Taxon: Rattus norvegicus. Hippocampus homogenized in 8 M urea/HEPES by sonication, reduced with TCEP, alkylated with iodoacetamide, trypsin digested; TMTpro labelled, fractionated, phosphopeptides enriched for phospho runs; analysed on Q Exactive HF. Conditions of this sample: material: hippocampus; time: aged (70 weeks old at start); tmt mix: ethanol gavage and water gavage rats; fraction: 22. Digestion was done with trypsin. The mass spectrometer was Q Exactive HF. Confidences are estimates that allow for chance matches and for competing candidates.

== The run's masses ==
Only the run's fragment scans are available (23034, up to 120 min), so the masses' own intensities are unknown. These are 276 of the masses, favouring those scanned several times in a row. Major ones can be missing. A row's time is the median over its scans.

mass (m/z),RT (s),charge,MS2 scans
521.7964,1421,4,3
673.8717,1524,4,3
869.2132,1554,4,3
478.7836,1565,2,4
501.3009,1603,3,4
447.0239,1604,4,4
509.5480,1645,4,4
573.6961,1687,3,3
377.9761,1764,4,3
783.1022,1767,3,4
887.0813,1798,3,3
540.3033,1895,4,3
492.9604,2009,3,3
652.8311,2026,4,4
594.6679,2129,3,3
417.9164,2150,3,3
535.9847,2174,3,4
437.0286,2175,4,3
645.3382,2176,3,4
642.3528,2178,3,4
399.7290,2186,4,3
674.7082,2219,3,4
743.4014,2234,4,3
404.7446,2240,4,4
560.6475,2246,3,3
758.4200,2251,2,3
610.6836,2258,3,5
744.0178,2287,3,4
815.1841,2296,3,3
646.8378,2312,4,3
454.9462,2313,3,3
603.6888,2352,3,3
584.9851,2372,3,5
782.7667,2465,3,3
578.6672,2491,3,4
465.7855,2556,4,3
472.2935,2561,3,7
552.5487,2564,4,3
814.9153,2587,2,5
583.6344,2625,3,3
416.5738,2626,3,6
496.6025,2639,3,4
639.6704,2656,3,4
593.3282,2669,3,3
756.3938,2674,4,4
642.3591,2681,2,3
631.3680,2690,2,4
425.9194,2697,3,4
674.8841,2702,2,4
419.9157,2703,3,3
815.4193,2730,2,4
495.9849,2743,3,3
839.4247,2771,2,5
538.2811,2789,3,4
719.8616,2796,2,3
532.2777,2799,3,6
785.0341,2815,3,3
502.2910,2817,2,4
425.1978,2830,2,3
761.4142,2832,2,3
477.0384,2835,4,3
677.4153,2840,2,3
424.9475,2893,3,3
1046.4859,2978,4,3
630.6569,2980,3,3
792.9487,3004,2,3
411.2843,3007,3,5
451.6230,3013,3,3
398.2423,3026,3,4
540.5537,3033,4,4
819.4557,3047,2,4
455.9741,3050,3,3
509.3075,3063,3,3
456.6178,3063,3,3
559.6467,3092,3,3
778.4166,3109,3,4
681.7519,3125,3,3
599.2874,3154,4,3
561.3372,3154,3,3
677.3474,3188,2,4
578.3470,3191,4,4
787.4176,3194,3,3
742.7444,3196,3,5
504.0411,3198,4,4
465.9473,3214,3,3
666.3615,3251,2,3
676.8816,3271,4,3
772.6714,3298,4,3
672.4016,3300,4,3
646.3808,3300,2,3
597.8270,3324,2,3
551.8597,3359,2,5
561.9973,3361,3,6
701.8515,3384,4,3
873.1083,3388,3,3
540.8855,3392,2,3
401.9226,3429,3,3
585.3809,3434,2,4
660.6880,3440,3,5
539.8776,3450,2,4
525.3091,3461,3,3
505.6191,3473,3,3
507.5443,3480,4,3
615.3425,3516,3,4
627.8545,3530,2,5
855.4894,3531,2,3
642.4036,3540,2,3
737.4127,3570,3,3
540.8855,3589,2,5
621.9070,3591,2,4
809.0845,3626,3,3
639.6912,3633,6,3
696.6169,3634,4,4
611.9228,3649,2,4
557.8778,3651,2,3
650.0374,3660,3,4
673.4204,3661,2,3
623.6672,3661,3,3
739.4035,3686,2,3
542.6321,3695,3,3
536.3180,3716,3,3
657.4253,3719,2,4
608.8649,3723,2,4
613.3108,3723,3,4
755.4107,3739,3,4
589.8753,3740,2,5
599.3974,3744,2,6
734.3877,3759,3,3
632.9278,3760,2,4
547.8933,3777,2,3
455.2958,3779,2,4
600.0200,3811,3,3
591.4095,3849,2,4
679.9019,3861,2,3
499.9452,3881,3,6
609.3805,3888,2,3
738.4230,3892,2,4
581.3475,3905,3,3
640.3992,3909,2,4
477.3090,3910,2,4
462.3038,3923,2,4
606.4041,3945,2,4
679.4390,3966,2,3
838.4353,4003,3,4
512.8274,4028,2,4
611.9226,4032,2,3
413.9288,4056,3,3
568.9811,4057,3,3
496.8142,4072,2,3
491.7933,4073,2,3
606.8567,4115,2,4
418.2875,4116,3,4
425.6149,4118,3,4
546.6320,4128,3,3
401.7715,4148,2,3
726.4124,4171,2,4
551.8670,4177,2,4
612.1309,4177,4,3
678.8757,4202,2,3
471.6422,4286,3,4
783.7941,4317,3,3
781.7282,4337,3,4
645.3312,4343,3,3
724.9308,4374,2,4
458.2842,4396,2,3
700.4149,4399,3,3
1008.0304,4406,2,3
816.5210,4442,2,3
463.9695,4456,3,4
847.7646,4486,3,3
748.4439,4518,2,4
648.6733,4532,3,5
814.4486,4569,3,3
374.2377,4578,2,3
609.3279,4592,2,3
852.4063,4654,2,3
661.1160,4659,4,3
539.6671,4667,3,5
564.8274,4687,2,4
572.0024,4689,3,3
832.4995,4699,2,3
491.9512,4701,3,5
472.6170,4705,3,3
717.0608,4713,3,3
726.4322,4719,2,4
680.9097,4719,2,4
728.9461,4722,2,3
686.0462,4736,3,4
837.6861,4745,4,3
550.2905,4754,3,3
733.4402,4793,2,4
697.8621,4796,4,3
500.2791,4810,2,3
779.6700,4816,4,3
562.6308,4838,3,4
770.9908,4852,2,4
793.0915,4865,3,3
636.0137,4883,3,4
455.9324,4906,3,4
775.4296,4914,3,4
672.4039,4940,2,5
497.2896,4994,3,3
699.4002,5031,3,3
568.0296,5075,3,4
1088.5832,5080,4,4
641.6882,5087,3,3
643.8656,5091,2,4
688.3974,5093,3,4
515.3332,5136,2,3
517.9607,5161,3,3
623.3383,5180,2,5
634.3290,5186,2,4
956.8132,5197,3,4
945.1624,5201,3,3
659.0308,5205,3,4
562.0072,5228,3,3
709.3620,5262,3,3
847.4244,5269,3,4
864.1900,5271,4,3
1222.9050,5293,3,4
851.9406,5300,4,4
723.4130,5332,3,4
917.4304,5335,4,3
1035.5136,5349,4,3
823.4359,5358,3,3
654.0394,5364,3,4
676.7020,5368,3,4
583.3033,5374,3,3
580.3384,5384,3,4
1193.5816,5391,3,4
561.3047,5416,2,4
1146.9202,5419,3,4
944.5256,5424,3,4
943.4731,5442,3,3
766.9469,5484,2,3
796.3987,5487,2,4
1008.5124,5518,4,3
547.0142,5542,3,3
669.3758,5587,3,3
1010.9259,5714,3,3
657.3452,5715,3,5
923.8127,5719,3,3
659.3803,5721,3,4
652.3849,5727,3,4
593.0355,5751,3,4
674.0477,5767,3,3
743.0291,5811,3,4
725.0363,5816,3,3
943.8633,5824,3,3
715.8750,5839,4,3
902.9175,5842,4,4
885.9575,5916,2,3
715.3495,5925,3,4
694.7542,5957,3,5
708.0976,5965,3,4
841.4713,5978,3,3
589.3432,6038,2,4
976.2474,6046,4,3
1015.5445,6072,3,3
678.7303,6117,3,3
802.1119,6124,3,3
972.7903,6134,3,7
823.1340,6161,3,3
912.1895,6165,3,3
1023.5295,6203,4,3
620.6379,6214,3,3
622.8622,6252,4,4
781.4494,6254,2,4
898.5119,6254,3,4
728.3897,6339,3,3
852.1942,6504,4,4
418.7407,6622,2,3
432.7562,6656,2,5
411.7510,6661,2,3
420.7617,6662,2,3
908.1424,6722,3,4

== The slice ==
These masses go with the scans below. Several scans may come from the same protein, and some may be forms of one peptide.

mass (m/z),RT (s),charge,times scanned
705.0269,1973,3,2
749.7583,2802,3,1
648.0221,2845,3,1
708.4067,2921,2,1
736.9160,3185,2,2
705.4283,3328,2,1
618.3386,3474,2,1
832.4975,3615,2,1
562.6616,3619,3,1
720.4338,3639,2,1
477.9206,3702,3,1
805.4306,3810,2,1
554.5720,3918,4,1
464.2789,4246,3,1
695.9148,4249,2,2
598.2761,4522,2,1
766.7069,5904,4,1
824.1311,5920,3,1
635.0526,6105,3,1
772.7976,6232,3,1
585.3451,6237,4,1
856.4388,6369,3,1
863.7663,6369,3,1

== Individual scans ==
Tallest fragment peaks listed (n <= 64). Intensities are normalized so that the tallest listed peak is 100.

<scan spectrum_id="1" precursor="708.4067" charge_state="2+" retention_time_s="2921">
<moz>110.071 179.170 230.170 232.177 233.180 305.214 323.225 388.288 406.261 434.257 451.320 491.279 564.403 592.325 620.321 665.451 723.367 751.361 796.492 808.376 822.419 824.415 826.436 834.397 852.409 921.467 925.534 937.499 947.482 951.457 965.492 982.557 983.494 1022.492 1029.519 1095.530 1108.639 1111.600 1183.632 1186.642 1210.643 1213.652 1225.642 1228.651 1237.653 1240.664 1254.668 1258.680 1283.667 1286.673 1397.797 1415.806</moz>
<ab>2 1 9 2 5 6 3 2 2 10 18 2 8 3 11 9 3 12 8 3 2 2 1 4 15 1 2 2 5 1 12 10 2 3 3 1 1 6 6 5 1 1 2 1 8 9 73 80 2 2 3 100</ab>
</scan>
Ranking:
  (tmtpro)-EGEMTLK(tmtpro) (99%)
Fragment assignments:
305.214	whole tag
406.261	a1+
434.257	b1+
451.320	y1+
491.279	b2+
564.403	y2+
592.325	a3+
620.321	b3+
665.451	y3+
723.367	a4+
751.361	b4+
796.492	y4+
824.415	a5+
834.397	b5-H2O+
852.409	b5+
925.534	y5+
937.499	a6+
947.482	b6-H2O+
965.492	b6+
982.557	y6+
1415.806	p+

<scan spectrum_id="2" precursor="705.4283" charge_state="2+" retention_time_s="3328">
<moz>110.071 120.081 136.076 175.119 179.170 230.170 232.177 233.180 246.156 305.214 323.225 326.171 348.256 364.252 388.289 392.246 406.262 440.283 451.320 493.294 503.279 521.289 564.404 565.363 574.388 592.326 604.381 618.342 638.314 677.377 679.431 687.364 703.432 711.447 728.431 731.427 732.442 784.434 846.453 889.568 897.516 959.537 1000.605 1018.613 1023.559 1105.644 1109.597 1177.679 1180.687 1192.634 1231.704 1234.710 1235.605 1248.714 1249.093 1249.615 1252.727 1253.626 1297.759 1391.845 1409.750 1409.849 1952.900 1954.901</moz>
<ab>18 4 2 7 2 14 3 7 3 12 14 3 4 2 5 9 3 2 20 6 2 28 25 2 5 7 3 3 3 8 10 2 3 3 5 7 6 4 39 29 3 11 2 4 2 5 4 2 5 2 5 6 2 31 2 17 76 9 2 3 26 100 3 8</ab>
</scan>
Ranking:
  (tmtpro)-SEPLDIK(tmtpro) (99%)
Fragment assignments:
305.214	whole tag
326.171	internal PLD
364.252	a1+
392.246	b1+
451.320	y1+
493.294	a2+
503.279	b2-H2O+
521.289	b2+
564.404	y2+
618.342	b3+
679.431	y3+
703.432	a4+
731.427	b4+
846.453	b5+
889.568	y5+
959.537	b6+
1000.605	y6-H2O+
1018.613	y6+
1409.849	p+

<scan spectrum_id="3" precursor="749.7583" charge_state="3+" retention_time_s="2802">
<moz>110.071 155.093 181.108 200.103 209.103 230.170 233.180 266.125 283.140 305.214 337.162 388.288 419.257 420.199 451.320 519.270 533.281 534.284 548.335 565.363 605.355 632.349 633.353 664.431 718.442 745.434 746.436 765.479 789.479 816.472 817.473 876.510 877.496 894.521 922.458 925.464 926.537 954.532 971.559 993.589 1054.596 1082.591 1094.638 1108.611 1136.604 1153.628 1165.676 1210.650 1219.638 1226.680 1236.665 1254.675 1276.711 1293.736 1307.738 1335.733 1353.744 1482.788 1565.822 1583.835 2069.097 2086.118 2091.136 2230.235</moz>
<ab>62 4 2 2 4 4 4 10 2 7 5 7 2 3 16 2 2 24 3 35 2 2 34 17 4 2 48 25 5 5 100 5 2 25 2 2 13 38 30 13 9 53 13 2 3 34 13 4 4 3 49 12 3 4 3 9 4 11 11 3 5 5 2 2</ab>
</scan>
Ranking:
  (tmtpro)-NDVLAHQATVETVNK(tmtpro) (99%)
Fragment assignments:
110.071	imm(H)
181.108	internal AH-CO
200.103	internal QA
209.103	internal AH
266.125	internal HQ
305.214	whole tag
337.162	internal AHQ
419.257	b1+
451.320	y1+
533.281	b7-NH3++
534.284	b2+
548.335	y2-NH3+
565.363	y2+
605.355	a3+
633.353	b3+
664.431	y3+
718.442	a4+
746.436	b4+
765.479	y4+
789.479	a5+
817.473	b5+
876.510	y5-H2O+
877.496	y5-NH3+
894.521	y5+
926.537	a6+
954.532	b6+
993.589	y6+
1054.596	a7+
1082.591	b7+
1094.638	y7+
1136.604	b8-NH3+
1153.628	b8+
1165.676	y8+
1226.680	a9+
1236.665	b9-H2O+
1254.675	b9+
1276.711	y9-NH3+
1293.736	y9+
1335.733	b10-H2O+
1353.744	b10+
1482.788	b11+
1565.822	b12-H2O+
1583.835	b12+

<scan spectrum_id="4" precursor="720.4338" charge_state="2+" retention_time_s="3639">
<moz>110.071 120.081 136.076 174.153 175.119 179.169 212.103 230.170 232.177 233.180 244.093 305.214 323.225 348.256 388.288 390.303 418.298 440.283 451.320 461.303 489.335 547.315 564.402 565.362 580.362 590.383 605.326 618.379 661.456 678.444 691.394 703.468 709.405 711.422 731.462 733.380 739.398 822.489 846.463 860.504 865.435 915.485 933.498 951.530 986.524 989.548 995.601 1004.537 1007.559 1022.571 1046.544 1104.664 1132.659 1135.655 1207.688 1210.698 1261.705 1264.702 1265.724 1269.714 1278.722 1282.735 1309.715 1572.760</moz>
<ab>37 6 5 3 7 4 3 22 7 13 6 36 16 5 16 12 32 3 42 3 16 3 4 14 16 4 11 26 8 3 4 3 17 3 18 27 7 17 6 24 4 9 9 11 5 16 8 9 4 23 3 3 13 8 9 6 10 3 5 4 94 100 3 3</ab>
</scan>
Ranking:
  (tmtpro)-LAELEEK(tmtpro) (35%)
  (tmtpro)-LAEIEEK(tmtpro) (30%)
  (tmtpro)-IAELEEK(tmtpro) (30%)
Fragment assignments under the best match:
305.214	whole tag
390.303	a1+
418.298	b1+
451.320	y1+
489.335	b2+
580.362	y2+
590.383	a3+
618.379	b3+
691.394	y3-H2O+
703.468	a4+
709.405	y3+
711.422	p-H2O++
731.462	b4+
822.489	y4+
860.504	b5+
951.530	y5+
989.548	b6+
1022.571	y6+

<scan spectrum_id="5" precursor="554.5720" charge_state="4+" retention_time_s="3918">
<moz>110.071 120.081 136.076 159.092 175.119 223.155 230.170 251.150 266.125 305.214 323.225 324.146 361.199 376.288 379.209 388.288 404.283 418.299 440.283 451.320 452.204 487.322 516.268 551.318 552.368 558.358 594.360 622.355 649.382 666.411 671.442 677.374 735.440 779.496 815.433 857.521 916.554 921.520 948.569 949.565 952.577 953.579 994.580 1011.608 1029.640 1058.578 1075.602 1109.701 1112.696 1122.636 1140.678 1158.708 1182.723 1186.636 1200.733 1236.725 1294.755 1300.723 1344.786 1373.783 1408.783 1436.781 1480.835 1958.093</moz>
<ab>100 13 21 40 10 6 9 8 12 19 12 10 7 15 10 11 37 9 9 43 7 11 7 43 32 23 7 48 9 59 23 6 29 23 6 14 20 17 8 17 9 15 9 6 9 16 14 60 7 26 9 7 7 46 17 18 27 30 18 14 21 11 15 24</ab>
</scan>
Ranking:
  (tmtpro)-VM(ox)ALWHQLHINTK(tmtpro) (99%)
Fragment assignments:
110.071	imm(H)
159.092	imm(W)
223.155	internal LH-CO
251.150	internal LH
266.125	internal HQ
305.214	whole tag
324.146	internal WH
376.288	a1+
379.209	internal HQL
404.283	b1+
451.320	y1+
452.204	internal WHQ
487.322	b2-CH4SO+
516.268	internal HQLH
551.318	b2+
552.368	y2+
558.358	b3-CH4SO+
594.360	a3+
622.355	b3+
649.382	y3-NH3+
666.411	y3+
671.442	b4-CH4SO+
735.440	b4+
779.496	y4+
857.521	b5-CH4SO+
916.554	y5+
921.520	b5+
994.580	b6-CH4SO+
1029.640	y6+
1058.578	b6+
1122.636	b7-CH4SO+
1140.678	y7-NH3+
1186.636	b7+
1294.755	y8+
1408.783	a9+
1436.781	b9+
1480.835	y9+

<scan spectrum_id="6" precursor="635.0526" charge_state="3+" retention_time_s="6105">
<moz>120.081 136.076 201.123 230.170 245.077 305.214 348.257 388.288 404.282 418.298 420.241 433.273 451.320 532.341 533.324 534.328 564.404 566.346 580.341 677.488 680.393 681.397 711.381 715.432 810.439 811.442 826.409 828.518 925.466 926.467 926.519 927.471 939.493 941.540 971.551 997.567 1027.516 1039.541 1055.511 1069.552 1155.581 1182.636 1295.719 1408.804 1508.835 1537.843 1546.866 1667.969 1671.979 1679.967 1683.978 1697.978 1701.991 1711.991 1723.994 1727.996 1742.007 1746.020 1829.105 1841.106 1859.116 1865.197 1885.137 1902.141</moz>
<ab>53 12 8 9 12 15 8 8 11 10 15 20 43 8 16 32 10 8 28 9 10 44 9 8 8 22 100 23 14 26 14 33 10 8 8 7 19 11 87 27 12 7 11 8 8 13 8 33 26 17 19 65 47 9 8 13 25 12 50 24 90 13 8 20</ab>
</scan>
Ranking:
  (tmtpro)-LGTLSALDILIK(tmtpro) and a calcium ion in place of two protons (+37.947 Da), position not fixed by the fragments (30%)
  something else (70%)
Fragment assignments:
305.214	whole tag
418.298	b1+
451.320	y1+
564.404	y2+
677.488	y3+
926.519	y5-NH3+

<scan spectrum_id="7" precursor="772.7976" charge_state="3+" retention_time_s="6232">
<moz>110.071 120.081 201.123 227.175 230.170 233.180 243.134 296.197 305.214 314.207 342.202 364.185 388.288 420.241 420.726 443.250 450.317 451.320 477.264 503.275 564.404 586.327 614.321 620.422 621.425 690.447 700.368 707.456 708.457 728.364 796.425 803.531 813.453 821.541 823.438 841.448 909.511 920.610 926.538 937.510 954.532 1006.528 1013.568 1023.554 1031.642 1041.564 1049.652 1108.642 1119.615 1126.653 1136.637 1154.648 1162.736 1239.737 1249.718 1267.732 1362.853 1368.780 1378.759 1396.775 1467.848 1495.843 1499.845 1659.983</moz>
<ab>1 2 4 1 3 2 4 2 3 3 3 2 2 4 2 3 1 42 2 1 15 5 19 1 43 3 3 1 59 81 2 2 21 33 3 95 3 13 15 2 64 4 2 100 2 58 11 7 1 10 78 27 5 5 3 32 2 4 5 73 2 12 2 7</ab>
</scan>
Ranking:
  (tmtpro)-DGHNLISLLEVLSGIK(tmtpro) (99%)
Fragment assignments:
110.071	imm(H)
201.123	internal IS
227.175	internal LI
243.134	internal LE
296.197	internal LIS-H2O
305.214	whole tag
314.207	internal LIS
342.202	internal LEV
420.241	b1+
443.250	internal SLLE
451.320	y1+
477.264	b2+
564.404	y2+
586.327	a3+
614.321	b3+
621.425	y3+
690.447	y4-H2O+
700.368	a4+
708.457	y4+
728.364	b4+
803.531	y5-H2O+
813.453	a5+
821.541	y5+
823.438	b5-H2O+
841.448	b5+
920.610	y6+
926.538	a6+
937.510	b6-NH3+
954.532	b6+
1013.568	a7+
1023.554	b7-H2O+
1031.642	y7-H2O+
1041.564	b7+
1049.652	y7+
1126.653	a8+
1136.637	b8-H2O+
1154.648	b8+
1162.736	y8+
1239.737	a9+
1249.718	b9-H2O+
1267.732	b9+
1362.853	y10+
1368.780	a10+
1378.759	b10-H2O+
1396.775	b10+
1467.848	a11+
1495.843	b11+

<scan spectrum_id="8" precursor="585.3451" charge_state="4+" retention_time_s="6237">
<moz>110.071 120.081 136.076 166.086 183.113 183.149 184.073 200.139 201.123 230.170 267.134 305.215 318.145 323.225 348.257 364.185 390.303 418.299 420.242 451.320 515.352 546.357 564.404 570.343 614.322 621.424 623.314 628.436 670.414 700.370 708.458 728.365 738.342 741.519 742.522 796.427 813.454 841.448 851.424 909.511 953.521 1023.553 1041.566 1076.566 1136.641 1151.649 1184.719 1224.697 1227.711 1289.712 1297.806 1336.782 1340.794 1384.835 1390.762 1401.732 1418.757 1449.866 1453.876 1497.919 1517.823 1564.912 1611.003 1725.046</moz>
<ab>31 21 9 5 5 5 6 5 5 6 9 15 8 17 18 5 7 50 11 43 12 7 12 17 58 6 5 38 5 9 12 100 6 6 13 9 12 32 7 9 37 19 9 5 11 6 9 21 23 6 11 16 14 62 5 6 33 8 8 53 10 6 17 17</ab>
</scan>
Against scan 7, this peptide measures about 21.98 Da heavier. The peaks in common include that scan's b3+, b4+, b5+, b7+, y1+, y2+, y3+ and y4+. Shifted by that mass: that scan's b10+ to 1418.757, b11+ to 1517.823, y8+ to 1184.719, y10+ to 1384.835.
Ranking:
  (tmtpro)-DGHNLISLLEVLSGIK(tmtpro) plus a sodium ion in place of a proton (+21.982 Da), site not determined (90%)
Fragment assignments:
110.071	imm(H)
183.113	internal IS-H2O
201.123	internal IS
305.215	whole tag
364.185	internal LE(na)V
420.242	b1+
451.320	y1+
564.404	y2+
614.322	b3+
621.424	y3+
700.370	a4+
708.458	y4+
728.365	b4+
813.454	a5+
841.448	b5+
1023.553	b7-H2O+
1041.566	b7+
1136.641	b8-H2O+
1184.719	y8+
1297.806	y9+
1384.835	y10+
1390.762	a10+
1401.732	b10-NH3+
1418.757	b10+
1497.919	y11+
1517.823	b11+
1611.003	y12+
1725.046	y13+

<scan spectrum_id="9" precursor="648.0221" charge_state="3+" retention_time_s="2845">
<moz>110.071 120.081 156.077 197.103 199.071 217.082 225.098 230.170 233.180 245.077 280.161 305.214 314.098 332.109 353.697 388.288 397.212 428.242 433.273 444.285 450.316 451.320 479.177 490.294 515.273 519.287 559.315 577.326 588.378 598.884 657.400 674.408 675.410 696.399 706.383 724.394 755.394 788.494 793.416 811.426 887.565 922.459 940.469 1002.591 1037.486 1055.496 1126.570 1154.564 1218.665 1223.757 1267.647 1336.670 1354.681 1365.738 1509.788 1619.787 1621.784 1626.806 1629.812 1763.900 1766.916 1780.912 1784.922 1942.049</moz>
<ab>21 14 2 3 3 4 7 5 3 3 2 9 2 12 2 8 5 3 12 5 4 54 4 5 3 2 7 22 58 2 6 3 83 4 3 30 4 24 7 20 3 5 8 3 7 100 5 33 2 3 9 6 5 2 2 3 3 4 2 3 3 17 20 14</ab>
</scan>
Ranking:
  (tmtpro)-QGSFSEDVISHK(tmtpro) (99%)
Fragment assignments:
110.071	imm(H)
120.081	imm(F)
197.103	internal SH-CO
199.071	internal SE-H2O
217.082	internal SE
225.098	internal SH
245.077	internal ED
305.214	whole tag
314.098	internal SED-H2O
332.109	internal SED
433.273	b1+
444.285	y5++
451.320	y1+
479.177	internal FSED
490.294	b2+
559.315	b3-H2O+
577.326	b3+
588.378	y2+
657.400	y3-H2O+
675.410	y3+
696.399	a4+
706.383	b4-H2O+
724.394	b4+
755.394	y11++
788.494	y4+
793.416	b5-H2O+
811.426	b5+
887.565	y5+
922.459	b6-H2O+
940.469	b6+
1002.591	y6+
1037.486	b7-H2O+
1055.496	b7+
1126.570	a8+
1154.564	b8+
1218.665	y8+
1267.647	b9+
1336.670	b10-H2O+
1354.681	b10+
1365.738	y9+
1509.788	y11+
1942.049	p+

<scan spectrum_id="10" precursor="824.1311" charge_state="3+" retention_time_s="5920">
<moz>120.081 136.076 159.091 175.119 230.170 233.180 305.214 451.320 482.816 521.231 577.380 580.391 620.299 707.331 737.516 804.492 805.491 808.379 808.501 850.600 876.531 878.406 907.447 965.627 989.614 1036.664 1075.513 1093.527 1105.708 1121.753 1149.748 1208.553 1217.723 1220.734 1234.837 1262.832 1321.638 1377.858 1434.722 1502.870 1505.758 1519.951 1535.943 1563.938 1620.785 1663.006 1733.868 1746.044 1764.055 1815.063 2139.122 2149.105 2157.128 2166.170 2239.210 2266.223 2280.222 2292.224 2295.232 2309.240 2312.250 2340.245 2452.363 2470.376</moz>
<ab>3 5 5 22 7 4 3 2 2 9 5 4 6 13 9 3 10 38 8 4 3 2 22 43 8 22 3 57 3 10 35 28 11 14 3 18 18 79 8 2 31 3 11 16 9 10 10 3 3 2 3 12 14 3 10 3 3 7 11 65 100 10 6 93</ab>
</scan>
Ranking:
  (tmtpro)-K(tmtpro)IDALLDWVTSVGSSDR (99%)
Fragment assignments:
159.091	imm(W)
175.119	y1+
305.214	whole tag
521.231	y5+
620.299	y6+
707.331	y7+
737.516	b1+
808.379	y8+
850.600	b2+
907.447	y9+
965.627	b3+
1036.664	b4+
1075.513	y10-H2O+
1093.527	y10+
1121.753	a5+
1149.748	b5+
1208.553	y11+
1234.837	a6+
1262.832	b6+
1321.638	y12+
1377.858	b7+
1434.722	y13+
1505.758	y14+
1535.943	a8+
1563.938	b8+
1620.785	y15+
1663.006	b9+
1733.868	y16+
1746.044	b10-H2O+
1764.055	b10+
2470.376	p+

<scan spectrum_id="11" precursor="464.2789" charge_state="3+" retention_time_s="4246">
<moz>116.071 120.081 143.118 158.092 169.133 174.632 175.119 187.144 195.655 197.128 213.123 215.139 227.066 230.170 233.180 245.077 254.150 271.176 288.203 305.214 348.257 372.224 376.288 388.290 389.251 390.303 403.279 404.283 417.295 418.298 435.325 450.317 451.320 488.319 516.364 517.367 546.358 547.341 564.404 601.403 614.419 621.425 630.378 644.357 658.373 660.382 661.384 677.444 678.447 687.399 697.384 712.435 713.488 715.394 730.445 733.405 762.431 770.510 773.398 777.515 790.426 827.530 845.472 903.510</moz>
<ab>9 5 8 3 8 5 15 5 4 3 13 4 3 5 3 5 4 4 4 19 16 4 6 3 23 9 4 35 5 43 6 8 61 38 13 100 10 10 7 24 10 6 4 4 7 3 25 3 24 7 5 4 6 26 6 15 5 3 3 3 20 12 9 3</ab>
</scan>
Ranking:
  (tmtpro)-LQDELVTLR (99%)
Fragment assignments:
158.092	y1-NH3+
175.119	y1+
271.176	y2-NH3+
288.203	y2+
305.214	whole tag
372.224	y3-NH3+
389.251	y3+
390.303	a1+
418.298	b1+
488.319	y4+
546.358	b2+
601.403	y5+
644.357	b3-NH3+
661.384	b3+
712.435	y6-H2O+
730.445	y6+
762.431	a4+
773.398	b4-NH3+
790.426	b4+
845.472	y7+
903.510	b5+
Probable co-eluting peptide: (tmtpro)-VLPVGGIK(tmtpro), charge 3, m/z 464.31; its peaks: y1+ 451.320, b2+ 517.367, y2+ 564.404, b3+ 614.419, y3+ 621.425, y4+ 678.447, b4+ 713.488, b5+ 770.510, y5+ 777.515, b6+ 827.530

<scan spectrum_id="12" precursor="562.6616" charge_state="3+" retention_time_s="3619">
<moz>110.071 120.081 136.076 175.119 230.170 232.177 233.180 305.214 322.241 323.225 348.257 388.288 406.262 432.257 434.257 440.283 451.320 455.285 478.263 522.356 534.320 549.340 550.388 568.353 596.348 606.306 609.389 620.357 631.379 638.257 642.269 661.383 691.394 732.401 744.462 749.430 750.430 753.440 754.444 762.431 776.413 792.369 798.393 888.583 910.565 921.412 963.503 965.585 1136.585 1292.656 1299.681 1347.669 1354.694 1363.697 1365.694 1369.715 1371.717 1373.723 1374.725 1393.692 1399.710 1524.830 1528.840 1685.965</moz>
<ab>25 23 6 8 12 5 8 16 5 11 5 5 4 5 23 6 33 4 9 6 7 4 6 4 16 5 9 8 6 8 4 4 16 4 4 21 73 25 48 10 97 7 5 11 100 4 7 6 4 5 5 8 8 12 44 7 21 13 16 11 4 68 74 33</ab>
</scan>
Ranking:
  (tmtpro)-EQVDPLQVK(tmtpro) + a sodium ion in place of a proton (+21.982 Da) (site open) (40%)
  something else (60%)
Fragment assignments:
305.214	whole tag
406.262	a1+
434.257	b1+
451.320	y1+
534.320	a2+
550.388	y2+
661.383	b3+
798.393	b4+
888.583	y5+
1136.585	b7+
1685.965	p+

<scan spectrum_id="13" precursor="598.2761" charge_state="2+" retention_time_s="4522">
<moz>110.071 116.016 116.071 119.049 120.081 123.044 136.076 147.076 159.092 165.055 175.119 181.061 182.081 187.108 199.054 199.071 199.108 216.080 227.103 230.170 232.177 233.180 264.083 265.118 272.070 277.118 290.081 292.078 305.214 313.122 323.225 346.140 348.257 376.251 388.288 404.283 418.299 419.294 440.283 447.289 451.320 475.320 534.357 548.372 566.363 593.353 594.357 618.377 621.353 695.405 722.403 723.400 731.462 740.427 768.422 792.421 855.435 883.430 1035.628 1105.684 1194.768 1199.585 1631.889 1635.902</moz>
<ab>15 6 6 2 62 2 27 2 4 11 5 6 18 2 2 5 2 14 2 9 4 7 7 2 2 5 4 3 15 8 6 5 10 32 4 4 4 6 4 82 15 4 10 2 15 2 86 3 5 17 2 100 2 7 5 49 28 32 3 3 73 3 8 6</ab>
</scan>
Ranking:
  (tmtpro)-AAFEC(cam)MY (98%)
Fragment assignments:
120.081	imm(F)
136.076	imm(Y)
182.081	y1+
264.083	internal C(cam)M-CO
272.070	internal EC(cam)-H2O
277.118	internal FE
290.081	internal EC(cam)
292.078	internal C(cam)M
305.214	whole tag
313.122	y2+
348.257	a1+
376.251	b1+
419.294	a2+
447.289	b2+
566.363	a3+
594.357	b3+
695.405	a4+
723.400	b4+
855.435	a5+
883.430	b5+

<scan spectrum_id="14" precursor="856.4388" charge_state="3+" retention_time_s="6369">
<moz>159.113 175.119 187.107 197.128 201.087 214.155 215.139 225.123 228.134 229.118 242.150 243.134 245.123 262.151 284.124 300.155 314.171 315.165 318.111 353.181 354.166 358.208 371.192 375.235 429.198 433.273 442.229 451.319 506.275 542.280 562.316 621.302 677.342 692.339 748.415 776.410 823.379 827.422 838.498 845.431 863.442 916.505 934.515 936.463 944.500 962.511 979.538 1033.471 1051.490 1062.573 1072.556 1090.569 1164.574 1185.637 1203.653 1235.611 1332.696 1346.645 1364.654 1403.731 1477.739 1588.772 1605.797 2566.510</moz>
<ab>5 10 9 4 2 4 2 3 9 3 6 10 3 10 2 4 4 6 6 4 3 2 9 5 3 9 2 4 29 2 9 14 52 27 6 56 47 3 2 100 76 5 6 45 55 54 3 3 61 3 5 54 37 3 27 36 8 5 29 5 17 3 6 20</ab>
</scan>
Ranking:
  (tmtpro)-QEDVSVQLEALDIMADMLSR (99%)
Fragment assignments:
159.113	internal VS-CO
175.119	y1+
187.107	internal VS
201.087	internal EA
214.155	internal QL-CO
215.139	internal LE-CO
225.123	internal LE-H2O
228.134	internal VQ
229.118	internal LD
242.150	internal QL
243.134	internal LE
245.123	y2-NH3+
262.151	y2+
300.155	internal ALD
314.171	internal LEA
315.165	internal SVQ
318.111	internal MAD
353.181	internal QLE-H2O
358.208	y3-NH3+
371.192	internal QLE
375.235	y3+
429.198	internal EALD
433.273	b1+
442.229	internal QLEA
506.275	y4+
562.316	b2+
621.302	y5+
677.342	b3+
692.339	y6+
748.415	a4+
776.410	b4+
823.379	y7+
845.431	b5-H2O+
863.442	b5+
934.515	a6+
936.463	y8+
944.500	b6-H2O+
962.511	b6+
1033.471	y9-H2O+
1051.490	y9+
1062.573	a7+
1072.556	b7-H2O+
1090.569	b7+
1164.574	y10+
1185.637	b8-H2O+
1203.653	b8+
1235.611	y11+
1332.696	b9+
1346.645	y12-H2O+
1364.654	y12+
1403.731	b10+
1477.739	y13+
1588.772	y14-NH3+
1605.797	y14+

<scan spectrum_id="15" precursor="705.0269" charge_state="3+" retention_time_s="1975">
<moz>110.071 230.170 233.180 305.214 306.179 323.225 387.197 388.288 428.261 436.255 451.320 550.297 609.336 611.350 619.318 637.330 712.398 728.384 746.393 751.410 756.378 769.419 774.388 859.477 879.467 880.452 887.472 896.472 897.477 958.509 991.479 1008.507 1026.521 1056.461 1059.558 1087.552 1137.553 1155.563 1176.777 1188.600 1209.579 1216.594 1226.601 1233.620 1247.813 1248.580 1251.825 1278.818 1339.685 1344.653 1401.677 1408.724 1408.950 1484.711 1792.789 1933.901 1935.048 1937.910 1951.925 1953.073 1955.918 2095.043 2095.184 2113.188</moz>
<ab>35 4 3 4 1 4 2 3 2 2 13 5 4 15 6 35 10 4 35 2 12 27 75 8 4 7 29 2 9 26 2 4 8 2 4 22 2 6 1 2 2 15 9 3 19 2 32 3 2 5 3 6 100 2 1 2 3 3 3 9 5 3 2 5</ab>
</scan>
Ranking:
  (tmtpro)-MGGSHLAEEQGTC(cam)K(tmtpro) (99%)
Fragment assignments:
110.071	imm(H)
305.214	whole tag
306.179	y2++
436.255	b1+
451.320	y1+
550.297	b3+
609.336	a4+
611.350	y2+
619.318	b4-H2O+
637.330	b4+
712.398	y3+
746.393	a5+
751.410	y4-H2O+
756.378	b5-H2O+
769.419	y4+
774.388	b5+
859.477	a6+
879.467	y5-H2O+
880.452	y5-NH3+
887.472	b6+
897.477	y5+
958.509	b7+
1008.507	y6-H2O+
1026.521	y6+
1059.558	a8+
1087.552	b8+
1137.553	y7-H2O+
1155.563	y7+
1188.600	a9+
1209.579	y8-NH3+
1216.594	b9+
1226.601	y8+
1339.685	y9+
1344.653	b10+
1401.677	b11+
1484.711	b12-H2O+

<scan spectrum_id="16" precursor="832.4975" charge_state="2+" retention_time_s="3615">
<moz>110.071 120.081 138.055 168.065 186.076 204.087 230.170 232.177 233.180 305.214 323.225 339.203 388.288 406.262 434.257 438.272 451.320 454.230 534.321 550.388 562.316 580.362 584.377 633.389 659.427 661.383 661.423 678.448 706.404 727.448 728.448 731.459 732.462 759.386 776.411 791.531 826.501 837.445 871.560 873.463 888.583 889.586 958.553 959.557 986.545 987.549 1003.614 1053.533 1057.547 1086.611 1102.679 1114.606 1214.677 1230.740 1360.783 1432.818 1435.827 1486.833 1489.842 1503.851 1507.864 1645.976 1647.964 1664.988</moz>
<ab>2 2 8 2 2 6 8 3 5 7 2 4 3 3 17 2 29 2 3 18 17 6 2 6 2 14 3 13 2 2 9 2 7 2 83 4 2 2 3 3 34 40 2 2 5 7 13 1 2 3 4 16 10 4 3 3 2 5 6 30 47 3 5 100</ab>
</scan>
Ranking:
  (tmtpro)-EQVDPLQVK(tmtpro) (99%)
Fragment assignments:
305.214	whole tag
339.203	internal PLQ
406.262	a1+
434.257	b1+
438.272	internal PLQV
451.320	y1+
454.230	internal DPLQ
534.321	a2+
550.388	y2+
562.316	b2+
633.389	a3+
661.383	b3+
661.423	y3-NH3+
678.448	y3+
759.386	b4-NH3+
776.411	b4+
791.531	y4+
871.560	y5-NH3+
873.463	b5+
888.583	y5+
958.553	a6+
986.545	b6+
1003.614	y6+
1086.611	a7+
1102.679	y7+
1114.606	b7+
1230.740	y8+

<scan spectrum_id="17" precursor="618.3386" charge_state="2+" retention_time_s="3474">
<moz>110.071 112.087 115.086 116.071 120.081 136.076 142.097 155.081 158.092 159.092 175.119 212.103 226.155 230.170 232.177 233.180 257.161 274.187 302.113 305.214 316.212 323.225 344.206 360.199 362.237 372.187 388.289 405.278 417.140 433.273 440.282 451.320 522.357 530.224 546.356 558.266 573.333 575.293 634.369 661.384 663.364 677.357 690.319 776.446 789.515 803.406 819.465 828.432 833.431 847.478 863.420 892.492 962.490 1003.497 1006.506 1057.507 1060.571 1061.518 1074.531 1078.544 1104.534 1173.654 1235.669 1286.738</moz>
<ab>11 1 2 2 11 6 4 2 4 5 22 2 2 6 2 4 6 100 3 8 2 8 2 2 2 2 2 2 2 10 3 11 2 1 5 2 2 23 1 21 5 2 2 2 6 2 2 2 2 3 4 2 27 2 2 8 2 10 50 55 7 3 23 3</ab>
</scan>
Ranking:
  (tmtpro)-QLDWDVR (99%)
Fragment assignments:
112.087	imm(R-NH3)
158.092	y1-NH3+
159.092	imm(W)
175.119	y1+
257.161	y2-NH3+
274.187	y2+
302.113	internal DW
305.214	whole tag
372.187	y3-NH3+
405.278	a1+
417.140	internal DWD
433.273	b1+
530.224	internal LDWD
546.356	b2+
558.266	y4-NH3+
575.293	y4+
661.384	b3+
690.319	y5+
803.406	y6+
962.490	b5+
1235.669	p+

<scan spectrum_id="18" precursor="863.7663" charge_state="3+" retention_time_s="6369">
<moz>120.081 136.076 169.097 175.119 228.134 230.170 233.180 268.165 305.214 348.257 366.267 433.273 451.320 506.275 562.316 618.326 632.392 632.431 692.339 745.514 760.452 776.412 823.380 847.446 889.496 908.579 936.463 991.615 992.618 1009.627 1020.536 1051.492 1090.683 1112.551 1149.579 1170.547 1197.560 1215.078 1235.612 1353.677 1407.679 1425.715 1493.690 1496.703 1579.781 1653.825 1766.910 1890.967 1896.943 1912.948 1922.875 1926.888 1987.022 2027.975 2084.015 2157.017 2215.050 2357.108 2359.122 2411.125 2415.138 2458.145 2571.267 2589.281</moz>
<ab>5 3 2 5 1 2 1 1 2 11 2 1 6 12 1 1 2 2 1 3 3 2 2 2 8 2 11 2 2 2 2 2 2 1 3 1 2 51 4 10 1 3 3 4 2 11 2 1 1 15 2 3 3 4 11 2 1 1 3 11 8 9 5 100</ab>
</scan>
Relative to scan 14, the neutral mass is about 21.98 Da heavier. Shared peaks include that scan's b2+, y1+, y4+, y6+, y7+, y8+, y9+ and y11+. Shifted by that mass: scan 14's b7+ to 1112.551, b10+ to 1425.715.
Ranking:
  (tmtpro)-QEDVSVQLEALDIMADMLSR + a sodium ion in place of a proton (+21.982 Da) (site open) (90%)
Fragment assignments:
175.119	y1+
305.214	whole tag
433.273	b1+
506.275	y4+
562.316	b2+
692.339	y6+
823.380	y7+
936.463	y8+
1051.492	y9+
1112.551	b7+
1235.612	y11+
1425.715	b10+
1653.825	b12+
1766.910	b13+
1890.967	y17+
2027.975	y18+
2084.015	b16+
2157.017	y19+
2215.050	b17+
2589.281	p+

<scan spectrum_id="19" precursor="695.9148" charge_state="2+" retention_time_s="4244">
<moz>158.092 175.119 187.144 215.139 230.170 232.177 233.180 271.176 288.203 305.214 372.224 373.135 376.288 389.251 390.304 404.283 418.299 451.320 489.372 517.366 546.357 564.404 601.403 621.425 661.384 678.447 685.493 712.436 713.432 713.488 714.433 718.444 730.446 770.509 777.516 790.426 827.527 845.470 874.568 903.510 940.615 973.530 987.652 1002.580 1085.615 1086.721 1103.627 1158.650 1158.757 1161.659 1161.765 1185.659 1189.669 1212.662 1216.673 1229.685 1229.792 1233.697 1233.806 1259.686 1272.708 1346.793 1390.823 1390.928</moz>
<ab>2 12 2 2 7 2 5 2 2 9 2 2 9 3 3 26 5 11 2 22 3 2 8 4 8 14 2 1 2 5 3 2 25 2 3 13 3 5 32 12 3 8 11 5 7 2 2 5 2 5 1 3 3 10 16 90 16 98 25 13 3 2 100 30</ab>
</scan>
The same neutral mass as scan 11, at another charge and at about the same time. The peaks in common include scan 11's b4+, b5+, y1+, y2+, y3+, y5+, y6+ and y7+.
Ranking:
  (tmtpro)-LQDELVTLR (99%)
Fragment assignments:
158.092	y1-NH3+
175.119	y1+
271.176	y2-NH3+
288.203	y2+
305.214	whole tag
372.224	y3-NH3+
389.251	y3+
390.304	a1+
418.299	b1+
546.357	b2+
601.403	y5+
661.384	b3+
712.436	y6-H2O+
730.446	y6+
790.426	b4+
845.470	y7+
903.510	b5+
973.530	y8+
1002.580	b6+
1085.615	b7-H2O+
1103.627	b7+
1390.823	p+

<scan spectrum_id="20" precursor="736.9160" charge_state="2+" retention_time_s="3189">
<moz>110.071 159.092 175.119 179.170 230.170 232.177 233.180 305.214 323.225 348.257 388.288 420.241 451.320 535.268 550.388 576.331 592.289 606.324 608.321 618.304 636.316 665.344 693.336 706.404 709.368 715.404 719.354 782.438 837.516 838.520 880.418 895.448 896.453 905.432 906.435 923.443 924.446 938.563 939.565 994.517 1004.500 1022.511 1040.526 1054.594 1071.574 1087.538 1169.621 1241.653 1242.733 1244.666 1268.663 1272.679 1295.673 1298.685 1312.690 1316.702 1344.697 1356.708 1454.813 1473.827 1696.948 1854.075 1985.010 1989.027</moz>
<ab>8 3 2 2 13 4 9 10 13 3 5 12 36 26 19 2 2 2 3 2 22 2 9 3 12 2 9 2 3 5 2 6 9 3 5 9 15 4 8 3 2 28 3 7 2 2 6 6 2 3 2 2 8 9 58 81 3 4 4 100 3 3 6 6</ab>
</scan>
Ranking:
  (tmtpro)-DDTTWVK(tmtpro) (95%)
Fragment assignments:
159.092	imm(W)
305.214	whole tag
420.241	b1+
451.320	y1+
535.268	b2+
550.388	y2+
608.321	a3+
618.304	b3-H2O+
636.316	b3+
719.354	b4-H2O+
837.516	y4+
895.448	a5+
905.432	b5-H2O+
923.443	b5+
938.563	y5+
994.517	a6+
1004.500	b6-H2O+
1022.511	b6+

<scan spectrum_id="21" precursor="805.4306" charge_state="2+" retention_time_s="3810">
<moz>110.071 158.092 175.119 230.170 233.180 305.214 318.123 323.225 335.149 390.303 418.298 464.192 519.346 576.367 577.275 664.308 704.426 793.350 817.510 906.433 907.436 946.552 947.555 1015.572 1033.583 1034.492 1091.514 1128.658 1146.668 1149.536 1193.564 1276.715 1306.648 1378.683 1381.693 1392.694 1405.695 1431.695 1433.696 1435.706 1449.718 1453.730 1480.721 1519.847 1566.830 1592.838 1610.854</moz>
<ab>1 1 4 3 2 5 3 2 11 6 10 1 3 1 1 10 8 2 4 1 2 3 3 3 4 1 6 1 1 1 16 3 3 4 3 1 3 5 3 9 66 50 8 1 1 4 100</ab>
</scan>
Ranking:
  (tmtpro)-ITGQLESLEC(cam)R (99%)
Fragment assignments:
158.092	y1-NH3+
175.119	y1+
305.214	whole tag
318.123	y2-NH3+
335.149	y2+
390.303	a1+
418.298	b1+
464.192	y3+
519.346	b2+
576.367	b3+
577.275	y4+
664.308	y5+
704.426	b4+
793.350	y6+
817.510	b5+
906.433	y7+
946.552	b6+
947.555	b6+ 13C
1015.572	b7-H2O+
1033.583	b7+
1034.492	y8+
1091.514	y9+
1128.658	b8-H2O+
1146.668	b8+

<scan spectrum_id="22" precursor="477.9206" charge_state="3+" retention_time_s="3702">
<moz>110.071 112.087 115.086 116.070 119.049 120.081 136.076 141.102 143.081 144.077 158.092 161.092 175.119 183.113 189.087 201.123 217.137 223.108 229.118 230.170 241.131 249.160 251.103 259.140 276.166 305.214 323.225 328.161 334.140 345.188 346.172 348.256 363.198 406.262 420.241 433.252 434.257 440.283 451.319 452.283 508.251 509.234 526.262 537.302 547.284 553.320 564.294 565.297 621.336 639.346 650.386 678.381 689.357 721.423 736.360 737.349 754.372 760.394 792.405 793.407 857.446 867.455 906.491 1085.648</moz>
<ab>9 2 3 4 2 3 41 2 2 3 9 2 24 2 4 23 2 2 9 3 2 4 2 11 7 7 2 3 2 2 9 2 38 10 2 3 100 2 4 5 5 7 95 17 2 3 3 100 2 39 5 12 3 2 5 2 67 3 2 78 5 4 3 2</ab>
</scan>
Ranking:
  (tmtpro)-EMIDIYSTR (99%)
Fragment assignments:
112.087	imm(R-NH3)
136.076	imm(Y)
158.092	y1-NH3+
161.092	internal ST-CO
175.119	y1+
189.087	internal ST
201.123	internal ID-CO
223.108	internal YS-CO
229.118	internal ID
251.103	internal YS
259.140	y2-NH3+
276.166	y2+
305.214	whole tag
345.188	y3-H2O+
346.172	y3-NH3+
363.198	y3+
406.262	a1+
434.257	b1+
508.251	y4-H2O+
509.234	y4-NH3+
526.262	y4+
537.302	a2+
547.284	b2-H2O+
565.297	b2+
621.336	y5-H2O+
639.346	y5+
650.386	a3+
678.381	b3+
736.360	y6-H2O+
737.349	y6-NH3+
754.372	y6+
793.407	b4+
867.455	y7+
906.491	b5+

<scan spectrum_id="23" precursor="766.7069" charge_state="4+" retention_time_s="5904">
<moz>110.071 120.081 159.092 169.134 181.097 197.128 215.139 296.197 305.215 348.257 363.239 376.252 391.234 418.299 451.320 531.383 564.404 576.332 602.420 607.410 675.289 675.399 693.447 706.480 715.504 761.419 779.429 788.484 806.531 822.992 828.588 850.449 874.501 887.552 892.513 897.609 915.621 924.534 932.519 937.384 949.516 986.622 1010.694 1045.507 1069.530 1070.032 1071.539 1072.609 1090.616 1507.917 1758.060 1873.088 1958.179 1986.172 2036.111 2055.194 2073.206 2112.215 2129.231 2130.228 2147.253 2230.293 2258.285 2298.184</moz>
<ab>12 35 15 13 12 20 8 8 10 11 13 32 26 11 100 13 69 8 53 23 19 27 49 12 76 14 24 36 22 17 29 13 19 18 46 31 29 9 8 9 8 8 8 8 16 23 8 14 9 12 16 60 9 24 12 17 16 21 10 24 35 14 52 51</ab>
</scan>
Ranking:
  (tmtpro)-LLALLSLGEVGHHIDLSGQLELK(tmtpro) (99%)
Fragment assignments:
110.071	imm(H)
305.215	whole tag
418.299	b1+
451.320	y1+
531.383	b2+
564.404	y2+
602.420	b3+
693.447	y3+
715.504	b4+
806.531	y4+
822.992	b13++
828.588	b5+
897.609	b6-H2O+
915.621	b6+
1010.694	b7-H2O+
1507.917	b12+
1758.060	b14+
1873.088	b15+
1958.179	a16+
1986.172	b16+
2036.111	y16+
2055.194	b17-H2O+
2073.206	b17+
2112.215	b18-H2O+
2130.228	b18+
2230.293	a19+
2258.285	b19+

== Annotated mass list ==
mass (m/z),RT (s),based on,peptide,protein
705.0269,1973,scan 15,(tmtpro)-MGGSHLAEEQGTC(cam)K(tmtpro),Cers5
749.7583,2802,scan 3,(tmtpro)-NDVLAHQATVETVNK(tmtpro),Macf1
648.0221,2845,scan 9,(tmtpro)-QGSFSEDVISHK(tmtpro),Macf1
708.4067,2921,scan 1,(tmtpro)-EGEMTLK(tmtpro),Psma4
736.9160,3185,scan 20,(tmtpro)-DDTTWVK(tmtpro),Macf1
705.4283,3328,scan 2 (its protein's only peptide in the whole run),(tmtpro)-SEPLDIK(tmtpro),Serpina6 (rests on one peptide)
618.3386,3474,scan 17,(tmtpro)-QLDWDVR,Cers5
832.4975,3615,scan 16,(tmtpro)-EQVDPLQVK(tmtpro),Macf1
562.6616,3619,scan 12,(tmtpro)-EQVDPLQVK(tmtpro) with a sodium ion in place of a proton (+21.982 Da) (unlocalised) (only a guess),"Macf1, if the peptide is right"
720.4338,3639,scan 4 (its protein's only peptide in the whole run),(tmtpro)-LAELEEK(tmtpro) (I or L uncertain),Patl1 (rests on one peptide)
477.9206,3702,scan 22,(tmtpro)-EMIDIYSTR,Psmd3
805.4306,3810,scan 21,(tmtpro)-ITGQLESLEC(cam)R,Macf1
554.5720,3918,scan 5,(tmtpro)-VM(ox)ALWHQLHINTK(tmtpro),Macf1
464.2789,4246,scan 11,(tmtpro)-LQDELVTLR,Macf1
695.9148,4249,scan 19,(tmtpro)-LQDELVTLR,Macf1
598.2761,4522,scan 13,(tmtpro)-AAFEC(cam)MY,Cand1 (or a close relative)
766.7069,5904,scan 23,(tmtpro)-LLALLSLGEVGHHIDLSGQLELK(tmtpro),Cand1
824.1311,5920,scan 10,(tmtpro)-K(tmtpro)IDALLDWVTSVGSSDR,Macf1
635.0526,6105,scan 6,"(tmtpro)-LGTLSALDILIK(tmtpro) and a calcium ion in place of two protons (+37.947 Da), position not fixed by the fragments (only a guess)","Cand1, if the peptide is right"
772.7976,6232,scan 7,(tmtpro)-DGHNLISLLEVLSGIK(tmtpro),Macf1
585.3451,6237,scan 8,(tmtpro)-DGHNLISLLEVLSGIK(tmtpro) with a sodium ion in place of a proton (+21.982 Da); the site is not settled,Macf1
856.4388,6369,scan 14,(tmtpro)-QEDVSVQLEALDIMADMLSR,Cand1
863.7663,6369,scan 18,"(tmtpro)-QEDVSVQLEALDIMADMLSR plus a sodium ion in place of a proton (+21.982 Da), site not determined",Cand1

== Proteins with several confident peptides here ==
- Scans 3, 5, 7, 8, 9, 10, 11, 16, 19, 20 and 21: 9 peptides of Microtubule-actin cross-linking factor 1 (Macf1, D3ZHV2). These scans cover residues 108-123, 512-520, 943-955, 1684-1700, 1858-1869, 3215-3223, 3356-3366, 4313-4327 and 4776-4782 of its 5430 residues. Scan 12 may belong here too.
- Scans 13, 14, 18 and 23: 3 peptides of Cullin-associated NEDD8-dissociated protein 1 (Cand1, P97536). These scans cover residues 145-164, 836-858 and 1084-1090 of its 1230 residues. 1 of the peptides could also come from a close relative. Scan 6 may belong here too.
- Scans 15 and 17: 2 peptides of Longevity assurance homolog 5 (S. cerevisiae) (Predicted), isoform CRA_a (Cers5, A6KCH5). These scans cover residues 114-120 and 419-432 of its 449 residues.